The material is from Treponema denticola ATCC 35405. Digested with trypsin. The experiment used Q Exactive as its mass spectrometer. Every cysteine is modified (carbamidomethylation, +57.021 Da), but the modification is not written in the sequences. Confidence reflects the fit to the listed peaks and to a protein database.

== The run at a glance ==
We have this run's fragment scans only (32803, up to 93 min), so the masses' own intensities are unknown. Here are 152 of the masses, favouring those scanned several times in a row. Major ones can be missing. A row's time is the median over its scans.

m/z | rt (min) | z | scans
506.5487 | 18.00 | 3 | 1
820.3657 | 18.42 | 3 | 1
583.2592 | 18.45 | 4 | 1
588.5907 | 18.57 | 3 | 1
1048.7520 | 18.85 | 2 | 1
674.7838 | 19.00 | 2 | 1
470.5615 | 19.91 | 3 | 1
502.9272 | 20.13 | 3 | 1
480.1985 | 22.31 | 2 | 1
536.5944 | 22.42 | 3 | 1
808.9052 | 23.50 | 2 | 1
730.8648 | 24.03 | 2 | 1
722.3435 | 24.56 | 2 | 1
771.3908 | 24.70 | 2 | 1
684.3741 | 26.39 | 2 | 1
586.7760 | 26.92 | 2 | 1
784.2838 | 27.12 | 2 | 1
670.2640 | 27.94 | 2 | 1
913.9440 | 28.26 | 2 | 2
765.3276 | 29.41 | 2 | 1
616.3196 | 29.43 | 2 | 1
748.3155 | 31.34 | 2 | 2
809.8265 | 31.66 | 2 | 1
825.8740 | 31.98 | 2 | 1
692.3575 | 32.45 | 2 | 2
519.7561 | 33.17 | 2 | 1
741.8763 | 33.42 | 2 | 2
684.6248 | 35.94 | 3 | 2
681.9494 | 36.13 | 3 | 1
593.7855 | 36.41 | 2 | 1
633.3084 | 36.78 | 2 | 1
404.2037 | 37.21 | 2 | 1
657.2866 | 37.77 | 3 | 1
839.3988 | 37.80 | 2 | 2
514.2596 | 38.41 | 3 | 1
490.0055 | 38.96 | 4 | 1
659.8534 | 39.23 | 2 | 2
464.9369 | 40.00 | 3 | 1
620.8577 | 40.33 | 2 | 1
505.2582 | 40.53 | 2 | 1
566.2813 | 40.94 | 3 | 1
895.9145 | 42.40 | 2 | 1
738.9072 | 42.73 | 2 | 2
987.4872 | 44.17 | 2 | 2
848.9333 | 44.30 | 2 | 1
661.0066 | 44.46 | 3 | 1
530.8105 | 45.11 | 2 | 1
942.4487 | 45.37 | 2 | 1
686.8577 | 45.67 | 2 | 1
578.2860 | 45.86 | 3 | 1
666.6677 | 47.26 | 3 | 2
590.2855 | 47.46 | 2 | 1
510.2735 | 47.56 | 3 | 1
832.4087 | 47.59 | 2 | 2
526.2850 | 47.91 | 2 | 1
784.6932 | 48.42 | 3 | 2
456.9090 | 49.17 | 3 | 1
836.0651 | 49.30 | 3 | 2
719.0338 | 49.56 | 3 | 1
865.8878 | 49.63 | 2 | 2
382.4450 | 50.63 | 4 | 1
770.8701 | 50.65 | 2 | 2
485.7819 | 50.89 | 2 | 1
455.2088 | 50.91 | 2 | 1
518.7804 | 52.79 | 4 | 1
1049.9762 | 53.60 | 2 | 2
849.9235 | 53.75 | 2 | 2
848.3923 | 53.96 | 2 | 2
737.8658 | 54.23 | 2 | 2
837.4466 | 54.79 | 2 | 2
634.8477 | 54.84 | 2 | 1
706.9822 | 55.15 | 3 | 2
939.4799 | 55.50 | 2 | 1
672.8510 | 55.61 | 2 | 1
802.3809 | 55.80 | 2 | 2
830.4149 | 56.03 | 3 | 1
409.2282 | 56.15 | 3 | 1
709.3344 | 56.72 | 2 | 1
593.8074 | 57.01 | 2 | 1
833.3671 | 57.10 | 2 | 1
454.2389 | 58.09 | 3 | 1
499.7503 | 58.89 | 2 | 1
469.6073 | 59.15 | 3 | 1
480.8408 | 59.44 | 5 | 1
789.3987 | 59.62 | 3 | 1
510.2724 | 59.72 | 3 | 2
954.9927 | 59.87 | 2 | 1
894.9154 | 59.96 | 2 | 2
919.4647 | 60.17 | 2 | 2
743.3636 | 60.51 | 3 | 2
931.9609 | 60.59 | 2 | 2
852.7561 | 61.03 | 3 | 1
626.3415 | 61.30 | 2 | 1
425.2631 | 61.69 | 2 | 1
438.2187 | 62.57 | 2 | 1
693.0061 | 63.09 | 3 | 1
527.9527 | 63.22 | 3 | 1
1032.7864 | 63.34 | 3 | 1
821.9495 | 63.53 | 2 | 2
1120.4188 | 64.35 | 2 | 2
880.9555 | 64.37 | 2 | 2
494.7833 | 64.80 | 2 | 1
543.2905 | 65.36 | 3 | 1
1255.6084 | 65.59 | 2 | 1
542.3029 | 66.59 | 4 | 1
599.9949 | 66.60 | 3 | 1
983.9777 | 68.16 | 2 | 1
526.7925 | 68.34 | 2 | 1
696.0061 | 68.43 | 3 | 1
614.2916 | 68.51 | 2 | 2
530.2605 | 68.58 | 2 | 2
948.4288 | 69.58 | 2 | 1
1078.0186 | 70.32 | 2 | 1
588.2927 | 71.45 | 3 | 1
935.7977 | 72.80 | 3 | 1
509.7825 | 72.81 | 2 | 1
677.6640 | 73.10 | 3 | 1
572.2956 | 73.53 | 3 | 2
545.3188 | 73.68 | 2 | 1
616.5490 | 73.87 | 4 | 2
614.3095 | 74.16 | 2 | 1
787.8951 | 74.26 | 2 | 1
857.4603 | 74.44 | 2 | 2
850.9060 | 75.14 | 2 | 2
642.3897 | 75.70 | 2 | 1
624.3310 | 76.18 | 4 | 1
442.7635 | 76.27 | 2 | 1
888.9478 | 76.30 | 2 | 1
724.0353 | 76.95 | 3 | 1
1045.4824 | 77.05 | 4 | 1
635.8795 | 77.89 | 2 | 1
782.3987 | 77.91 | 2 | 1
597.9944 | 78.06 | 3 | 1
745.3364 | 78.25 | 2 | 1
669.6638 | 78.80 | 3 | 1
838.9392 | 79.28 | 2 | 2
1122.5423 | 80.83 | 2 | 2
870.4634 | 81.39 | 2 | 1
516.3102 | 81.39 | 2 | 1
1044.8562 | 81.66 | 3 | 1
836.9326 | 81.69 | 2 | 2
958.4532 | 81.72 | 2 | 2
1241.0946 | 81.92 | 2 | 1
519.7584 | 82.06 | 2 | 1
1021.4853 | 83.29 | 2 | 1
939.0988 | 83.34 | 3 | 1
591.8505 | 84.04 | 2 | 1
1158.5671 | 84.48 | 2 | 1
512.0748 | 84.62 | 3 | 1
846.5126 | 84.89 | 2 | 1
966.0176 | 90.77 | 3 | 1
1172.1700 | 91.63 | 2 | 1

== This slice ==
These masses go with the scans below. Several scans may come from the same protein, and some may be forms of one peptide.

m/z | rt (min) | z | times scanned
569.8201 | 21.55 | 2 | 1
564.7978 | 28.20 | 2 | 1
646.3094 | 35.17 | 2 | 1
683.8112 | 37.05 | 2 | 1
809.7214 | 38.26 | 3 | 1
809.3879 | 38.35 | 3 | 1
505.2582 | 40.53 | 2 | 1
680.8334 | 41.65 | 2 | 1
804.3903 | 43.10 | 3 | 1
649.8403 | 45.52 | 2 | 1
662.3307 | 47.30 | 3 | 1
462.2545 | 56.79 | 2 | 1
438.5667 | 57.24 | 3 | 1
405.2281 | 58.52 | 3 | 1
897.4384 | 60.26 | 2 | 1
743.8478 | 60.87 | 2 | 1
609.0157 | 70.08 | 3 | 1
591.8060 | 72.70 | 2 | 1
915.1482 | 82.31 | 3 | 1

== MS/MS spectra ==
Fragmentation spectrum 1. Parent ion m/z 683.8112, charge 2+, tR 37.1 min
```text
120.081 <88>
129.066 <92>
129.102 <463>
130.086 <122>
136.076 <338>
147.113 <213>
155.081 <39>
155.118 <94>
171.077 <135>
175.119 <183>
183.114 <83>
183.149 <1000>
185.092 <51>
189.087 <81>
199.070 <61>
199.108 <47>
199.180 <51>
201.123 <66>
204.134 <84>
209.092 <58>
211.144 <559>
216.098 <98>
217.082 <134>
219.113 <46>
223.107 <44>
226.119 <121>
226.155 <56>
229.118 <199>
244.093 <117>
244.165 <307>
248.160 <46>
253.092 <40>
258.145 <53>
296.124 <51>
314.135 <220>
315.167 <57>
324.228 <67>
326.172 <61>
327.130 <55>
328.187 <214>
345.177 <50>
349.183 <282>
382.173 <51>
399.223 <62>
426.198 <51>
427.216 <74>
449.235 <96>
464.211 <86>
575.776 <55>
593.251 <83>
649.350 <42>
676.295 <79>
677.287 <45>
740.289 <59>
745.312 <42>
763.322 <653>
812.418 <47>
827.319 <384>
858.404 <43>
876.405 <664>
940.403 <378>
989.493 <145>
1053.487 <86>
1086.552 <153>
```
Hits: {"TDPIISM(+15.99)EDSSR": "99%"}
Peak labels: [(175.12, "y1"), (189.09, "a2"), (199.07, "b2-H2O"), (217.08, "b2"), (296.12, "b3-H2O"), (314.14, "b3"), (324.23, "int PII"), (326.17, "int DPI"), (349.18, "y3"), (399.22, "a4"), (427.22, "b4"), (464.21, "y4"), (575.78, "y10^2+"), (593.25, "y5"), (740.29, "y6"), (763.32, "y7-CH4SO"), (827.32, "y7"), (876.41, "y8-CH4SO"), (940.40, "y8"), (989.49, "y9-CH4SO"), (1053.49, "y9")]

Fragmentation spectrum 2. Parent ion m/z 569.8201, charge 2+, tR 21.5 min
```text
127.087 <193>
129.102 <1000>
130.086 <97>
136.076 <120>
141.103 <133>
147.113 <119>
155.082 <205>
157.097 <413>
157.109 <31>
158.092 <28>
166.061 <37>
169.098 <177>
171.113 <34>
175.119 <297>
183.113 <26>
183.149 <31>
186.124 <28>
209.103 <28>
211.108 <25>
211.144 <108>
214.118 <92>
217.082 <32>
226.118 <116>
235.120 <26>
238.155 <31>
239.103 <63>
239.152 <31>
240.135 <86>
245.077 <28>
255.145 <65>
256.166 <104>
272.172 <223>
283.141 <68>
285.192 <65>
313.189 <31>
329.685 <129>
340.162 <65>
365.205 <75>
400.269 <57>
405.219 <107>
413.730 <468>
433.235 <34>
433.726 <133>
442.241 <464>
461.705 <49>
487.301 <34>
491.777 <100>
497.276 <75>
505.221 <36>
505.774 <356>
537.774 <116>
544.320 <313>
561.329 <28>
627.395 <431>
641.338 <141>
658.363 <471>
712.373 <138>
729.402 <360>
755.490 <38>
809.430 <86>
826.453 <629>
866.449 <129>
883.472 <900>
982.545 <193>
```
Hits: {"GVVGPANGSKPR": "99%"}
Peak labels: [(127.09, "int GP-CO"), (129.10, "a2"), (141.10, "int PA-CO"), (155.08, "int GP"), (157.10, "b2"), (157.11, "y1-H2O"), (158.09, "y1-NH3"), (169.10, "int PA"), (175.12, "y1"), (226.12, "int GPA"), (238.16, "b3-H2O"), (255.15, "y2-NH3"), (256.17, "b3"), (272.17, "y2"), (283.14, "int PAN"), (285.19, "a4"), (313.19, "b4"), (329.69, "y6^2+"), (340.16, "int GPAN"), (365.21, "y7^2+"), (400.27, "y3"), (405.22, "y8-NH3^2+"), (413.73, "y8^2+"), (433.24, "y9-H2O^2+"), (433.73, "y9-NH3^2+"), (442.24, "y9^2+"), (487.30, "y4"), (491.78, "y10^2+"), (544.32, "y5"), (641.34, "y6-NH3"), (658.36, "y6"), (712.37, "y7-NH3"), (729.40, "y7"), (809.43, "y8-NH3"), (826.45, "y8"), (866.45, "y9-NH3"), (883.47, "y9"), (982.55, "y10")]

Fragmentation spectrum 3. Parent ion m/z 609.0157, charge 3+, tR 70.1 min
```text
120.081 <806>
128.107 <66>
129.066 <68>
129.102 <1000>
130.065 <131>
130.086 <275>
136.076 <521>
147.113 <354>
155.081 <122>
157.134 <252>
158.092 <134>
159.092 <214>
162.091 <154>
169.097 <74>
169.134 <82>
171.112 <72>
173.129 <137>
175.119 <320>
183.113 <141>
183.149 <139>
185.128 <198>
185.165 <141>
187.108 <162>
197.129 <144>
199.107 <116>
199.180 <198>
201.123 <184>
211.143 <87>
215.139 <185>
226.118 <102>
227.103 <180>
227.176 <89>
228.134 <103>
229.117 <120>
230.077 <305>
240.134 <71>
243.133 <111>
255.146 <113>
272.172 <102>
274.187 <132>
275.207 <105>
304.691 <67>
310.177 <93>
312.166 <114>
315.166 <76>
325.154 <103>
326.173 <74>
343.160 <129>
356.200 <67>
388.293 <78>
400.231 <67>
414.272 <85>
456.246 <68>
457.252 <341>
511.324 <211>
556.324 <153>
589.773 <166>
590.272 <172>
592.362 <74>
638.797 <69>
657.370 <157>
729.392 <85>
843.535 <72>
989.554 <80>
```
Hits: {"KGPVVTM(+15.99)FEVLPPPGIK": "75%"}
Peak labels: [(120.08, "Imm-F"), (129.10, "y1-H2O"), (130.09, "y1-NH3"), (147.11, "y1"), (169.10, "b2-NH3"), (183.11, "b4-NH3^2+"), (304.69, "y6^2+"), (356.20, "b7-H2O^2+"), (414.27, "y4"), (511.32, "y5"), (729.39, "b7")]

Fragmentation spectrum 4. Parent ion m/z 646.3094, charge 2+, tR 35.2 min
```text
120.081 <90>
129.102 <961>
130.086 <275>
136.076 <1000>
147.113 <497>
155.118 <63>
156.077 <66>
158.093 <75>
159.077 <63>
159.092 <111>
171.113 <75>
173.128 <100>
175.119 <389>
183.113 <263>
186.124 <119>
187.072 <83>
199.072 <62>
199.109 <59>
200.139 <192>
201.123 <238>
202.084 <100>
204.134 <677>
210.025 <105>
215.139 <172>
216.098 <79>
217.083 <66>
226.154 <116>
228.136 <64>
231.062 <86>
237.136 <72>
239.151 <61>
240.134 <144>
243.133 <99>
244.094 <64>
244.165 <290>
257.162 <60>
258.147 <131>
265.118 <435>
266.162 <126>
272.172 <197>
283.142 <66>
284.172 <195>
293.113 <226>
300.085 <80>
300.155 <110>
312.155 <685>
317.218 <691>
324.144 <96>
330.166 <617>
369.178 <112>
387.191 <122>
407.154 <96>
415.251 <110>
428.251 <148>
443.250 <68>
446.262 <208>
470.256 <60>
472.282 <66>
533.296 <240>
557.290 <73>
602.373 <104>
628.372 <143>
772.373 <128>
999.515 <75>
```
Hits: {"YENINTSWHK": "99%"}
Peak labels: [(129.10, "y1-H2O"), (130.09, "y1-NH3"), (136.08, "Imm-Y"), (147.11, "y1"), (159.09, "Imm-W"), (265.12, "a2"), (266.16, "y2-H2O"), (284.17, "y2"), (293.11, "b2"), (407.15, "b3"), (470.26, "y3"), (557.29, "y4"), (772.37, "y6"), (999.52, "y8")]

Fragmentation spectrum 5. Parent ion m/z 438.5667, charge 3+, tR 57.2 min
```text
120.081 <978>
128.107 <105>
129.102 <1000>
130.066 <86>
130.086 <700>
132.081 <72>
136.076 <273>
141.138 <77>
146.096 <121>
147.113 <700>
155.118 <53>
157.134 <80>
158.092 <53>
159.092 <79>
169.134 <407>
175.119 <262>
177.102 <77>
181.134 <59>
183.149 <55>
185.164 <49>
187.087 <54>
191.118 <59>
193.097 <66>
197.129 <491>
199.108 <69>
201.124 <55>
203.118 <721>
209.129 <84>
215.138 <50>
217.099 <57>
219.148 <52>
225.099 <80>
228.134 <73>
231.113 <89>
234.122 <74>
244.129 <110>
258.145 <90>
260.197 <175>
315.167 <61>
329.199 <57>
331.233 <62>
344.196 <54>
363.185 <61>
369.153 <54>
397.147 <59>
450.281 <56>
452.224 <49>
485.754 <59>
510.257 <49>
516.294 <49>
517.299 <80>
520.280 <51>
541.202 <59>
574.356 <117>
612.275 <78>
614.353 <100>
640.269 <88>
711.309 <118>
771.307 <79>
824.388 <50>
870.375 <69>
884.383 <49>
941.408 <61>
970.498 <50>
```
Hits: unknown

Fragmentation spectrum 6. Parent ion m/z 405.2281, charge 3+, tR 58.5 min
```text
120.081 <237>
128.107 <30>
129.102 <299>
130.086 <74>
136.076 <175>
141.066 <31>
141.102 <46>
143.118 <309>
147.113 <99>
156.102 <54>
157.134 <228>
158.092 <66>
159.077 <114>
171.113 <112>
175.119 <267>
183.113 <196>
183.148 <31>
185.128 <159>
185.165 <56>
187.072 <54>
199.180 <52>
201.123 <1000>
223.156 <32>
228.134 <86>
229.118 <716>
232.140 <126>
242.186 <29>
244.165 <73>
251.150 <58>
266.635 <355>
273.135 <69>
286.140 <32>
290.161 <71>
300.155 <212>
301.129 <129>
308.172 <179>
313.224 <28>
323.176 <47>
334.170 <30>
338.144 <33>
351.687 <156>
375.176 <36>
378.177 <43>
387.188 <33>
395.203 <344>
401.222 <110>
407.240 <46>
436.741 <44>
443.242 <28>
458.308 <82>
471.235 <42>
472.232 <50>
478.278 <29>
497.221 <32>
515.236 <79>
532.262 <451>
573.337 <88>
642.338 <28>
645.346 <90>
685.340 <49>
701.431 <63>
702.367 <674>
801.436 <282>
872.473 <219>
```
Hits: {"IDLAVGIHYGR": "99%"}
Peak labels: [(136.08, "Imm-Y"), (143.12, "int AV-CO"), (157.13, "int LA-CO"), (158.09, "y1-NH3"), (171.11, "int AV"), (175.12, "y1"), (185.13, "int LA"), (201.12, "a2"), (223.16, "int IH-CO"), (228.13, "int AVG"), (229.12, "b2"), (232.14, "y2"), (251.15, "int IH"), (266.64, "y4^2+"), (273.14, "int HY-CO"), (300.16, "int DLA"), (301.13, "int HY"), (308.17, "int GIH"), (323.18, "y5^2+"), (351.69, "y6^2+"), (378.18, "y3-NH3"), (395.20, "y3"), (401.22, "y7^2+"), (407.24, "int VGIH"), (436.74, "y8^2+"), (471.24, "int GIHY"), (515.24, "y4-NH3"), (532.26, "y4"), (645.35, "y5"), (685.34, "y6-NH3"), (702.37, "y6"), (801.44, "y7"), (872.47, "y8")]

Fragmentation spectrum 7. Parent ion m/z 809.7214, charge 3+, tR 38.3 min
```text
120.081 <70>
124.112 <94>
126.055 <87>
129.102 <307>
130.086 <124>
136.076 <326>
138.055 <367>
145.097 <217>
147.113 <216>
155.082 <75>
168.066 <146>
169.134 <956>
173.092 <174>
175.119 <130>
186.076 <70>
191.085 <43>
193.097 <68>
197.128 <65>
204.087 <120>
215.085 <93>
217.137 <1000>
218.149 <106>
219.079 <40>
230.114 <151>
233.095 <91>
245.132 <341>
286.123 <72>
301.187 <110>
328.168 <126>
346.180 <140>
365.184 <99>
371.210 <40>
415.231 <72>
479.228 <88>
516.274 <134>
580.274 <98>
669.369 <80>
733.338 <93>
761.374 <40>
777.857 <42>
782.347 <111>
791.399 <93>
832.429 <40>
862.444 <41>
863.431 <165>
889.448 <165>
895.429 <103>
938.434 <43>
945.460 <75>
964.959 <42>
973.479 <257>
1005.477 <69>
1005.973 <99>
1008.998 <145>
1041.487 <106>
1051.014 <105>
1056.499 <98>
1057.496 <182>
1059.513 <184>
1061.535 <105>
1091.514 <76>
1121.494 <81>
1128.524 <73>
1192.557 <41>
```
Hits: {"IMTAGYGSTRPVAPSNNETNM(+15.99)AK at M+1": "90%"}
Peak labels: [(129.10, "y1-H2O"), (130.09, "y1-NH3"), (136.08, "Imm-Y"), (147.11, "y1"), (217.14, "a2"), (218.15, "y2"), (230.11, "int TAG"), (245.13, "b2"), (301.19, "y3-CH4SO"), (328.17, "b3-H2O"), (346.18, "b3"), (365.18, "y3"), (415.23, "y4-CH4SO"), (479.23, "y4"), (516.27, "y5-CH4SO"), (580.27, "y5"), (863.43, "y17-CH4SO^2+"), (895.43, "y17^2+"), (973.48, "y19-CH4SO^2+"), (1005.48, "y19^2+"), (1005.97, "y19^2+ iso1"), (1057.50, "y10-CH4SO"), (1059.51, "y21-CH4SO^2+"), (1091.51, "y21^2+"), (1121.49, "y10"), (1128.52, "y11-CH4SO")]

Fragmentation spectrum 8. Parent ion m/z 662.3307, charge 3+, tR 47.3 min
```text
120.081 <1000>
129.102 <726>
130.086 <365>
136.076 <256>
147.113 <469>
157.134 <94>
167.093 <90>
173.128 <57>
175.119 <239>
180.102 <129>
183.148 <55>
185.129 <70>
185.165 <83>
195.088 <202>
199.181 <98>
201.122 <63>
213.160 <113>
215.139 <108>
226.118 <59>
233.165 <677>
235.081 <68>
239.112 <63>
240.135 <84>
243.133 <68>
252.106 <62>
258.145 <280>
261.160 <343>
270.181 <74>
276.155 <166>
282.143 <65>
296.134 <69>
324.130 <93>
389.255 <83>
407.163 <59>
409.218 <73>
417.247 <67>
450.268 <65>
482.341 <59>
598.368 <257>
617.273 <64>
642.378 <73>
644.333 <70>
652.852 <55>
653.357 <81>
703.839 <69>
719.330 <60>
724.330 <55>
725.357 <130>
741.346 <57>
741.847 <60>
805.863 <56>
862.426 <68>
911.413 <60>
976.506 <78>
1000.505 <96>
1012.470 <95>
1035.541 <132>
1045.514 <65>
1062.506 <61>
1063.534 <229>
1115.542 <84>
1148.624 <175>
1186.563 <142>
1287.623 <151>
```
Hits: {"FLIEGHTADLNRPEDEK at M+1": "99%"}
Peak labels: [(120.08, "Imm-F"), (129.10, "y1-H2O"), (130.09, "y1-NH3"), (147.11, "y1"), (167.09, "int GH-CO"), (195.09, "int GH"), (215.14, "int IE-CO"), (233.17, "a2"), (239.11, "int HT"), (243.13, "int IE"), (252.11, "y4-NH3^2+"), (258.15, "y2-H2O"), (261.16, "b2"), (276.16, "y2"), (296.13, "int GHT"), (324.13, "int EGH"), (617.27, "y5"), (703.84, "y12-H2O^2+"), (741.35, "y13^2+"), (741.85, "y13^2+ iso1"), (805.86, "y14^2+"), (862.43, "y15^2+"), (1000.51, "y8"), (1115.54, "y9"), (1186.56, "y10"), (1287.62, "y11")]

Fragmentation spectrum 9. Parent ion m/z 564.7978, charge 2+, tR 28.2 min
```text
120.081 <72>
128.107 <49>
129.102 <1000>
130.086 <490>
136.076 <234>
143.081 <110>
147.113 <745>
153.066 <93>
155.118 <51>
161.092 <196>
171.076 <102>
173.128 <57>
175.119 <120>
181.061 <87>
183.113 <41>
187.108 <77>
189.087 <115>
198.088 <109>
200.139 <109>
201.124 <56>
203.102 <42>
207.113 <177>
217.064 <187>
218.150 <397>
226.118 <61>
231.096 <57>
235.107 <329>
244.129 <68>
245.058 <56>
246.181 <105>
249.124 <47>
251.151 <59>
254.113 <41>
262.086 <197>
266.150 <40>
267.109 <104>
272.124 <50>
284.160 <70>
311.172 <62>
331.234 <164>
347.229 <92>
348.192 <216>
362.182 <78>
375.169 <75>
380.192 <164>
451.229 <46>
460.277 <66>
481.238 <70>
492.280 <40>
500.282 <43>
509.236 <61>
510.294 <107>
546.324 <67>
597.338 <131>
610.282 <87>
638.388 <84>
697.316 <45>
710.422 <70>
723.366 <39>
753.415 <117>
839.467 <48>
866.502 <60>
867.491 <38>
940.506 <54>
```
Hits: {"TSTELHEIAK": "99%"}
Peak labels: [(129.10, "y1-H2O"), (130.09, "y1-NH3"), (147.11, "y1"), (161.09, "a2"), (171.08, "b2-H2O"), (189.09, "b2"), (200.14, "y2-H2O"), (201.12, "y2-NH3"), (218.15, "y2"), (272.12, "b3-H2O"), (331.23, "y3"), (362.18, "int ELH-H2O"), (380.19, "int ELH"), (451.23, "int HEIA"), (460.28, "y4"), (481.24, "int TELH"), (509.24, "int ELHE"), (597.34, "y5"), (710.42, "y6"), (839.47, "y7"), (940.51, "y8")]

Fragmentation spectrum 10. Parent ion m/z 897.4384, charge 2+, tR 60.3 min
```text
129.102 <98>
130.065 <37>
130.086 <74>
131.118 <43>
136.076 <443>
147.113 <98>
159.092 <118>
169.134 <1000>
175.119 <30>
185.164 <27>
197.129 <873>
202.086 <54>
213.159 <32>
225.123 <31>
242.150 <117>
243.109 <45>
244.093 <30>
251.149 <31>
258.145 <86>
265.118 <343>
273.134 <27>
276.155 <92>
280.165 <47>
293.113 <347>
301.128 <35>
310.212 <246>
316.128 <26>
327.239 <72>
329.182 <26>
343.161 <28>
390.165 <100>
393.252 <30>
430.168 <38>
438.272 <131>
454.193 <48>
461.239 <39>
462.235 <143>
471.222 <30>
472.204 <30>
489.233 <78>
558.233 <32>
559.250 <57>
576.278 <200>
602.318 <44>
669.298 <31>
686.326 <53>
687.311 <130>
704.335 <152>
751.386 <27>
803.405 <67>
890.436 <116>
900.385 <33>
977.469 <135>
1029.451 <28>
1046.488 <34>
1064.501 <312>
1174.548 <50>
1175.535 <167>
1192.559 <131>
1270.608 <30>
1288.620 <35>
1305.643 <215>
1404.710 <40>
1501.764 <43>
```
Hits: {"YEPVLQSSSVQNWEK": "99%"}
Peak labels: [(129.10, "y1-H2O"), (130.09, "y1-NH3"), (136.08, "Imm-Y"), (147.11, "y1"), (159.09, "Imm-W"), (169.13, "int PV-CO"), (185.16, "int VL-CO"), (197.13, "int PV"), (213.16, "int VL"), (242.15, "int LQ"), (243.11, "int QN"), (258.15, "y2-H2O"), (265.12, "a2"), (273.13, "int NW-CO"), (276.16, "y2"), (293.11, "b2"), (301.13, "int NW"), (310.21, "int PVL"), (316.13, "int WE"), (329.18, "int LQS"), (390.17, "b3"), (438.27, "int PVLQ"), (461.24, "a4"), (462.24, "y3"), (471.22, "b4-H2O"), (489.23, "b4"), (558.23, "int QNWE"), (559.25, "y4-NH3"), (576.28, "y4"), (602.32, "b5"), (686.33, "y5-H2O"), (687.31, "y5-NH3"), (704.34, "y5"), (751.39, "y13^2+"), (803.41, "y6"), (890.44, "y7"), (977.47, "y8"), (1046.49, "y9-H2O"), (1064.50, "y9"), (1174.55, "y10-H2O"), (1175.54, "y10-NH3"), (1192.56, "y10"), (1288.62, "y11-NH3"), (1305.64, "y11"), (1404.71, "y12"), (1501.76, "y13")]

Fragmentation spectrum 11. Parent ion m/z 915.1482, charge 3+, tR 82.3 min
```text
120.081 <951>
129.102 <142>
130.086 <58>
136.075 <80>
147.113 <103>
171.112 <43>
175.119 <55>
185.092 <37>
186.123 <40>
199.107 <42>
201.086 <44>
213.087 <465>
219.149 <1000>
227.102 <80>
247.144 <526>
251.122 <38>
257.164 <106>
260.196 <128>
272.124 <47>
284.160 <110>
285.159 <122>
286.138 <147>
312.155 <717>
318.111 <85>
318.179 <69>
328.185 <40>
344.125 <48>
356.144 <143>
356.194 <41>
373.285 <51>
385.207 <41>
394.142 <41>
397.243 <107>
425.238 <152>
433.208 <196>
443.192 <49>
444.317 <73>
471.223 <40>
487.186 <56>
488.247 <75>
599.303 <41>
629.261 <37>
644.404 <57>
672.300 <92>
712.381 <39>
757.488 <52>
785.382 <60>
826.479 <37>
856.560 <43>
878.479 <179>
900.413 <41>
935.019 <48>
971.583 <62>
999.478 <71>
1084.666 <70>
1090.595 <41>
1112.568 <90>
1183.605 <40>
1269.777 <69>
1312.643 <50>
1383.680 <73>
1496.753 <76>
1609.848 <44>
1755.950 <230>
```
Hits: {"FVADMPDVLPEEMGKIDVIAEALLK": "99%"}
Peak labels: [(120.08, "Imm-F"), (129.10, "y1-H2O"), (130.09, "y1-NH3"), (147.11, "y1"), (171.11, "int VA"), (185.09, "int PD-CO"), (186.12, "int GK"), (199.11, "int PE-CO"), (201.09, "int AE"), (213.09, "int PD"), (219.15, "a2"), (227.10, "int PE"), (247.14, "b2"), (260.20, "y2"), (272.12, "int AEA"), (286.14, "int VAD"), (312.16, "int PDV"), (318.11, "int ADM"), (318.18, "b3"), (328.19, "int DVL"), (344.13, "int DMP"), (356.14, "int PEE"), (373.29, "y3"), (385.21, "int IAEA"), (425.24, "int PDVL"), (433.21, "b4"), (443.19, "int MPDV"), (444.32, "y4"), (487.19, "int PEEM"), (644.40, "y6"), (672.30, "int PEEMGK"), (757.49, "y7"), (856.56, "y8"), (878.48, "y16^2+"), (935.02, "y17^2+"), (971.58, "y9"), (1084.67, "y10"), (1090.60, "y20^2+"), (1269.78, "y12"), (1755.95, "y16")]

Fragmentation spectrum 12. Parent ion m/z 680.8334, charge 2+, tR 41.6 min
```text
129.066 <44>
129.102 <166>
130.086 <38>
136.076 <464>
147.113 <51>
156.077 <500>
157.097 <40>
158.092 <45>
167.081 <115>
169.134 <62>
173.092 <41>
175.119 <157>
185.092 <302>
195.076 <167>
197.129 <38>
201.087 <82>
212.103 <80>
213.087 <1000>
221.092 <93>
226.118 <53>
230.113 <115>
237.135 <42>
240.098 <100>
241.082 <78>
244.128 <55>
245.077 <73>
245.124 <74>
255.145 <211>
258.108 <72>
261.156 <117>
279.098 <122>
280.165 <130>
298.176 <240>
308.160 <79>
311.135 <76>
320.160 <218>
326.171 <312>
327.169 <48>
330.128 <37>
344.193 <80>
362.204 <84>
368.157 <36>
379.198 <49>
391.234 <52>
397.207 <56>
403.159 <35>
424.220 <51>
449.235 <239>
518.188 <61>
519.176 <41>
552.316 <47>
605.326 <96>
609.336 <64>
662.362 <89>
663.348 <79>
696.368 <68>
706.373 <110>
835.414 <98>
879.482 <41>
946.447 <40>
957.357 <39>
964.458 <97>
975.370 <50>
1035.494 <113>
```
Hits: no reliable match

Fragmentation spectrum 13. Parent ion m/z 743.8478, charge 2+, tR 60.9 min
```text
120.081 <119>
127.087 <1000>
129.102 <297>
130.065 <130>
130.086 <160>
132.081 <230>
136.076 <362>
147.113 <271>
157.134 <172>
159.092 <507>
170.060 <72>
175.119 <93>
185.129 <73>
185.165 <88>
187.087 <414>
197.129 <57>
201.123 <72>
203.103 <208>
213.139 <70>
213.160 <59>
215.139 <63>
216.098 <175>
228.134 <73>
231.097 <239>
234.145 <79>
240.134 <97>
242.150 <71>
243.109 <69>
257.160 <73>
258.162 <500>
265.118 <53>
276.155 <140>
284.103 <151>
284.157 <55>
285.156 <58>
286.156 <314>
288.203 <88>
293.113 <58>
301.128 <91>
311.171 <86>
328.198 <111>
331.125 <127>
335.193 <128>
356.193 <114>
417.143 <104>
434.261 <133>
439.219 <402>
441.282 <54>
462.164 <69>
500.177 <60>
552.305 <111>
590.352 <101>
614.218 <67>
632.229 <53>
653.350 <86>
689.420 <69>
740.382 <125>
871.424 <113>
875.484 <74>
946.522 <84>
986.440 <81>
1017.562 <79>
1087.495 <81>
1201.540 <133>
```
Hits: {"VWNTDMSTIYEK": "99%"}
Peak labels: [(129.10, "y1-H2O"), (130.09, "y1-NH3"), (136.08, "Imm-Y"), (147.11, "y1"), (159.09, "Imm-W"), (258.16, "a2"), (276.16, "y2"), (286.16, "b2"), (331.13, "int NTD"), (439.22, "y3"), (462.16, "int NTDM"), (552.31, "y4"), (653.35, "y5"), (740.38, "y6"), (871.42, "y7"), (1087.50, "y9"), (1201.54, "y10")]

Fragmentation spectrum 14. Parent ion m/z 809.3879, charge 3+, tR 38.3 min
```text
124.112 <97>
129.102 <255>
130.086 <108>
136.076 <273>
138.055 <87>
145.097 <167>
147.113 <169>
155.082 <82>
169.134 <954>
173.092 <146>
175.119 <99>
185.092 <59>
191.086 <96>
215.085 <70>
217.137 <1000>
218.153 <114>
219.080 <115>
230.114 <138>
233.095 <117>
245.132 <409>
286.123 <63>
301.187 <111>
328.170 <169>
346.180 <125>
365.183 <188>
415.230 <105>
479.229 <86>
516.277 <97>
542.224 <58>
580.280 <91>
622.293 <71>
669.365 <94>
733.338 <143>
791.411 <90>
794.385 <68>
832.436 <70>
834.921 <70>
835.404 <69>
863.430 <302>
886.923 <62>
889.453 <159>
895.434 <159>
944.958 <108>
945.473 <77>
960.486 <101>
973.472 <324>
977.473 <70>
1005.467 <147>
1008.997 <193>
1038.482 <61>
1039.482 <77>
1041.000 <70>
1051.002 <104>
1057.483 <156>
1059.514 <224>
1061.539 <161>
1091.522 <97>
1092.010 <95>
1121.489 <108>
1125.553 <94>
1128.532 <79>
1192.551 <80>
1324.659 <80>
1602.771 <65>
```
Hits: {"IMTAGYGSTRPVAPSNNETNM(+15.99)AK": "90%"}
Peak labels: [(129.10, "y1-H2O"), (130.09, "y1-NH3"), (136.08, "Imm-Y"), (147.11, "y1"), (217.14, "a2"), (218.15, "y2"), (230.11, "int TAG"), (245.13, "b2"), (301.19, "y3-CH4SO"), (328.17, "b3-H2O"), (346.18, "b3"), (365.18, "y3"), (415.23, "y4-CH4SO"), (479.23, "y4"), (516.28, "y5-CH4SO"), (542.22, "int PSNNE"), (580.28, "y5"), (863.43, "y17-CH4SO^2+"), (886.92, "y17-NH3^2+"), (895.43, "y17^2+"), (973.47, "y19-CH4SO^2+"), (1005.47, "y19^2+"), (1009.00, "y20-CH4SO^2+"), (1041.00, "y20^2+"), (1059.51, "y21-CH4SO^2+"), (1091.52, "y21^2+"), (1121.49, "y10"), (1128.53, "y11-CH4SO"), (1324.66, "y13-CH4SO")]

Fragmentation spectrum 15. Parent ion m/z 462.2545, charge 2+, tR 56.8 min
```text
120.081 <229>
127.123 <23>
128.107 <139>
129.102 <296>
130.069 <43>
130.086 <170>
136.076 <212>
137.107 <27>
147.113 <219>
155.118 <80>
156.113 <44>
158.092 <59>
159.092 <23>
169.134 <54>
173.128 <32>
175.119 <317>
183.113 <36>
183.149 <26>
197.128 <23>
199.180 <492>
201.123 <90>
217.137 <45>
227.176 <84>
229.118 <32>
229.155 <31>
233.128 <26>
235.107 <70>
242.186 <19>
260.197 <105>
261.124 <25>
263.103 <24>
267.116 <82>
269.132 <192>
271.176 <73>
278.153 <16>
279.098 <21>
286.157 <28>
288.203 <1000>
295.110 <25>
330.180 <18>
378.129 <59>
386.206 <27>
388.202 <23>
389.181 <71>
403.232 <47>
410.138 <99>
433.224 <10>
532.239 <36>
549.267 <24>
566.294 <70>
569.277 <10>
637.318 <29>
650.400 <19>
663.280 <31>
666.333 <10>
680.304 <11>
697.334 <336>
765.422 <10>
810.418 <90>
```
Hits: {"IIMYDIR": "99%"}
Peak labels: [(136.08, "Imm-Y"), (158.09, "y1-NH3"), (175.12, "y1"), (199.18, "a2"), (201.12, "int DI-CO"), (227.18, "b2"), (229.12, "int DI"), (267.12, "int MY-CO"), (271.18, "y2-NH3"), (279.10, "int YD"), (288.20, "y2"), (295.11, "int MY"), (386.21, "y3-NH3"), (403.23, "y3"), (410.14, "int MYD"), (549.27, "y4-NH3"), (566.29, "y4"), (680.30, "y5-NH3"), (697.33, "y5"), (810.42, "y6")]

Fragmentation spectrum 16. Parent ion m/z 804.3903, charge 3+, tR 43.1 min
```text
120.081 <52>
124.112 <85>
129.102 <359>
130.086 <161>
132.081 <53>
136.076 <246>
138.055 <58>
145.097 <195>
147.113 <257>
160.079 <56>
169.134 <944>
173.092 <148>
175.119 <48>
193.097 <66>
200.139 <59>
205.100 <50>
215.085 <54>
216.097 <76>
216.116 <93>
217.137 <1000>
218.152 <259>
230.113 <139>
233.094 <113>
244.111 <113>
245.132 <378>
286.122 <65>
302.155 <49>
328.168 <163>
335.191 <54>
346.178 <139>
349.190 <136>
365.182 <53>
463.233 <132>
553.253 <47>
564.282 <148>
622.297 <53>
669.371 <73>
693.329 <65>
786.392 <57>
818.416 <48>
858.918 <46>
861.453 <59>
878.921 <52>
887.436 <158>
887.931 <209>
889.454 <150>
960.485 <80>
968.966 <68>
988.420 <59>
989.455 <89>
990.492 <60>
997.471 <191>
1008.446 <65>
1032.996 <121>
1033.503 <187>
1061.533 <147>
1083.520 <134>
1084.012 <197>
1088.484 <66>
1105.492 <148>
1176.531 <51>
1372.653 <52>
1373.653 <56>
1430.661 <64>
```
Hits: {"IMTAGYGSTRPVAPSNNETNMAK at M+1": "99%"}
Peak labels: [(129.10, "y1-H2O"), (130.09, "y1-NH3"), (136.08, "Imm-Y"), (145.10, "int TA-CO"), (147.11, "y1"), (173.09, "int TA"), (200.14, "y2-H2O"), (205.10, "int MT-CO"), (215.09, "int MT-H2O"), (216.10, "int TN"), (217.14, "a2"), (218.15, "y2"), (230.11, "int TAG"), (233.09, "int MT"), (245.13, "b2"), (328.17, "b3-H2O"), (346.18, "b3"), (349.19, "y3"), (463.23, "y4"), (553.25, "y10^2+"), (564.28, "y5"), (693.33, "y6"), (858.92, "y16^2+"), (878.92, "y17-NH3^2+"), (887.44, "y17^2+"), (887.93, "y17^2+ iso1"), (968.97, "y18^2+"), (997.47, "y19^2+"), (1008.45, "y9"), (1033.00, "y20^2+"), (1033.50, "y20^2+ iso1"), (1083.52, "y21^2+"), (1084.01, "y21^2+ iso1"), (1088.48, "y10-NH3"), (1105.49, "y10"), (1176.53, "y11"), (1372.65, "y13"), (1373.65, "y13 iso1")]

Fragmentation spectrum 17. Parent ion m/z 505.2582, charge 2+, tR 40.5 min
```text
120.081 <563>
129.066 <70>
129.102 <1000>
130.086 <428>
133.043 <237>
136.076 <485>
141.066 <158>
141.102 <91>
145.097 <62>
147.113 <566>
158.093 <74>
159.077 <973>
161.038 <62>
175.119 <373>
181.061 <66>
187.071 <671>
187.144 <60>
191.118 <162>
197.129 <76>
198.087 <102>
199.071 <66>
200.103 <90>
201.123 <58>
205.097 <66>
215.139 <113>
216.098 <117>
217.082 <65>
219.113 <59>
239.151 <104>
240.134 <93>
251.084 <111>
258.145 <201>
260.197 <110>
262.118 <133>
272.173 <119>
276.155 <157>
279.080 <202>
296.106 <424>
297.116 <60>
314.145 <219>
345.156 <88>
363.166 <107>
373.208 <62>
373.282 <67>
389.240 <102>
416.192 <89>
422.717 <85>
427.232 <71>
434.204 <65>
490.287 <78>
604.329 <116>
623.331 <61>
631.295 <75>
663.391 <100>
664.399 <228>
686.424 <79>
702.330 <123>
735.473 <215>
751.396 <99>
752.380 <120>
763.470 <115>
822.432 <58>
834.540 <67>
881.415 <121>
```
Hits: {"DAAFNTIEK at M+1": "90%"}
Peak labels: [(120.08, "Imm-F"), (129.10, "y1-H2O"), (130.09, "y1-NH3"), (147.11, "y1"), (159.08, "a2"), (187.07, "b2"), (258.15, "y2-H2O"), (276.16, "y2"), (345.16, "int FNT-H2O"), (363.17, "int FNT"), (389.24, "y3"), (434.20, "int AFNT"), (490.29, "y4"), (604.33, "y5"), (751.40, "y6"), (822.43, "y7")]

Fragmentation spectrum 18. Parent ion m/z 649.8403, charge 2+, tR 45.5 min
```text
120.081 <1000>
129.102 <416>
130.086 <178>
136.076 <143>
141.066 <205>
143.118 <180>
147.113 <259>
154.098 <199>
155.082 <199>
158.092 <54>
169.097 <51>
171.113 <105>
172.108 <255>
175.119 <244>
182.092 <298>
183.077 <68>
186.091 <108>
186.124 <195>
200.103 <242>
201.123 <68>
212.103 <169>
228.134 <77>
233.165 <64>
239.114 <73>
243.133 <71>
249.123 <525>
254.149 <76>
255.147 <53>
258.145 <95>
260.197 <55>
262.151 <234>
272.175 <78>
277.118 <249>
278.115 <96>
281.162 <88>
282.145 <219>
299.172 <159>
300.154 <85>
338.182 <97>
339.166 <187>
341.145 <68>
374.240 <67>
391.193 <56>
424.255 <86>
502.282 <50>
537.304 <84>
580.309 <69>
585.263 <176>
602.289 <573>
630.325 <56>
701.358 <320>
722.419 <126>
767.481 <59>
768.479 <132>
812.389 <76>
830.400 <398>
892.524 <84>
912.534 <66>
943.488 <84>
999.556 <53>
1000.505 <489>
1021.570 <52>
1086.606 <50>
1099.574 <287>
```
Hits: {"QAVGIEVPNESR": "99%"}
Peak labels: [(143.12, "int AV-CO"), (158.09, "y1-NH3"), (171.11, "int AV"), (172.11, "a2"), (175.12, "y1"), (182.09, "b2-H2O"), (183.08, "b2-NH3"), (200.10, "b2"), (212.10, "int PN"), (228.13, "int AVG"), (243.13, "int IE"), (262.15, "y2"), (281.16, "b3-H2O"), (282.15, "b3-NH3"), (299.17, "b3"), (300.15, "int GIE"), (338.18, "b4-H2O"), (339.17, "b4-NH3"), (341.15, "int PNE"), (391.19, "y3"), (580.31, "b6-H2O"), (585.26, "y5-NH3"), (602.29, "y5"), (701.36, "y6"), (812.39, "y7-H2O"), (830.40, "y7"), (943.49, "y8"), (1000.51, "y9"), (1099.57, "y10")]

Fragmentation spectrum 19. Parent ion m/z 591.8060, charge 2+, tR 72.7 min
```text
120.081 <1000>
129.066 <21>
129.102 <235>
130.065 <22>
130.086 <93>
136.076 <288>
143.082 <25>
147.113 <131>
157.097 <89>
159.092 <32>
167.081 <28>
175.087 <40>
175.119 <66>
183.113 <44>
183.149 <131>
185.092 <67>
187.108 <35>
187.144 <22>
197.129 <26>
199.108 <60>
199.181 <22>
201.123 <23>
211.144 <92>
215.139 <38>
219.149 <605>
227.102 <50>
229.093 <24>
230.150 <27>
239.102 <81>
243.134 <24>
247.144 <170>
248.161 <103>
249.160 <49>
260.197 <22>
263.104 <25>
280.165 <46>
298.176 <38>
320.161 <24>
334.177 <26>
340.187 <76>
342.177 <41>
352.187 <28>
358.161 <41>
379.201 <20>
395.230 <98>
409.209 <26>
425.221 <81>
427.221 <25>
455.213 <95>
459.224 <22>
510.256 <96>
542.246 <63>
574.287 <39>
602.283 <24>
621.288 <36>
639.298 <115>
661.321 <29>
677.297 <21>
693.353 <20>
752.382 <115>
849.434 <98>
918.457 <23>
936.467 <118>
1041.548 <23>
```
Hits: {"FVSPLEDFTK": "99%"}
Peak labels: [(120.08, "Imm-F"), (129.10, "y1-H2O"), (130.09, "y1-NH3"), (147.11, "y1"), (157.10, "int SP-CO"), (167.08, "int SP-H2O"), (183.15, "int PL-CO"), (185.09, "int SP"), (187.11, "int VS"), (211.14, "int PL"), (215.14, "int LE-CO"), (219.15, "a2"), (230.15, "y2-H2O"), (243.13, "int LE"), (247.14, "b2"), (248.16, "y2"), (263.10, "int DF"), (280.17, "int SPL-H2O"), (298.18, "int SPL"), (334.18, "b3"), (340.19, "int PLE"), (358.16, "int LED"), (395.23, "y3"), (425.22, "y7^2+"), (427.22, "int SPLE"), (455.21, "int PLED"), (510.26, "y4"), (602.28, "int PLEDF"), (621.29, "y5-H2O"), (639.30, "y5"), (752.38, "y6"), (849.43, "y7"), (918.46, "y8-H2O"), (936.47, "y8")]

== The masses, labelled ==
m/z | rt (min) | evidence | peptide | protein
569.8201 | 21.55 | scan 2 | GVVGPANGSKPR | FtsK/SpoIIIE family protein (Q73RB8)
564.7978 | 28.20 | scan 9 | TSTELHEIAK | OmpA family protein (Q73KR9)
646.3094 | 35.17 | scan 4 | YENINTSWHK | Adenylate/guanylate cyclase catalytic domain protein (Q73RD4)
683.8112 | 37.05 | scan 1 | TDPIISM(+15.99)EDSSR | OmpA family protein (Q73KR9)
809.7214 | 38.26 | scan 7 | IMTAGYGSTRPVAPSNNETNM(+15.99)AK at M+1 | OmpA family protein (Q73KR9)
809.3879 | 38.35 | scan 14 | IMTAGYGSTRPVAPSNNETNM(+15.99)AK | OmpA family protein (Q73KR9)
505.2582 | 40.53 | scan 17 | DAAFNTIEK at M+1 | OmpA family protein (Q73KR9)
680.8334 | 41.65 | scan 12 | unknown | -
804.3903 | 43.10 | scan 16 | IMTAGYGSTRPVAPSNNETNMAK at M+1 | OmpA family protein (Q73KR9)
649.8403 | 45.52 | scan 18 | QAVGIEVPNESR | FtsK/SpoIIIE family protein (Q73RB8)
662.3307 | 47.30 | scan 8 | FLIEGHTADLNRPEDEK at M+1 | OmpA family protein (Q73KR9)
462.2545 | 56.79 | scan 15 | IIMYDIR | OmpA family protein (Q73KR9)
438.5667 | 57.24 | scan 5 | unknown | -
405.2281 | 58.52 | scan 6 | IDLAVGIHYGR | Adenylate/guanylate cyclase catalytic domain protein (Q73RD4)
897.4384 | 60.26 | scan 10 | YEPVLQSSSVQNWEK | OmpA family protein (Q73KR9)
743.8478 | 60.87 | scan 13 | VWNTDMSTIYEK | OmpA family protein (Q73KR9)
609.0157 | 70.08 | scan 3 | KGPVVTM(+15.99)FEVLPPPGIK (uncertain) | FtsK/SpoIIIE family protein (Q73RB8), if the peptide is right
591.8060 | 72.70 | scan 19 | FVSPLEDFTK | Adenylate/guanylate cyclase catalytic domain protein (Q73RD4)
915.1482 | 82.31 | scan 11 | FVADMPDVLPEEMGKIDVIAEALLK | OmpA family protein (Q73KR9)

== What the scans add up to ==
- Scans 1, 7, 8, 9, 10, 11, 13, 14, 15, 16 and 17: 9 peptides of OmpA family protein (TDE_2148, Q73KR9). These scans cover residues 34-48, 71-79, 139-148, 201-212, 259-270, 338-369, 376-392 and 416-438 of its 449 residues.
- Scans 2 and 18: 2 peptides of FtsK/SpoIIIE family protein (TDE_0173, Q73RB8). These scans cover residues 474-485 and 829-840 of its 846 residues. Scan 3 may belong here too.
- Scans 4, 6 and 19: 3 peptides of Adenylate/guanylate cyclase catalytic domain protein (TDE_0155, Q73RD4). These scans cover residues 57-66, 70-79 and 532-542 of its 623 residues.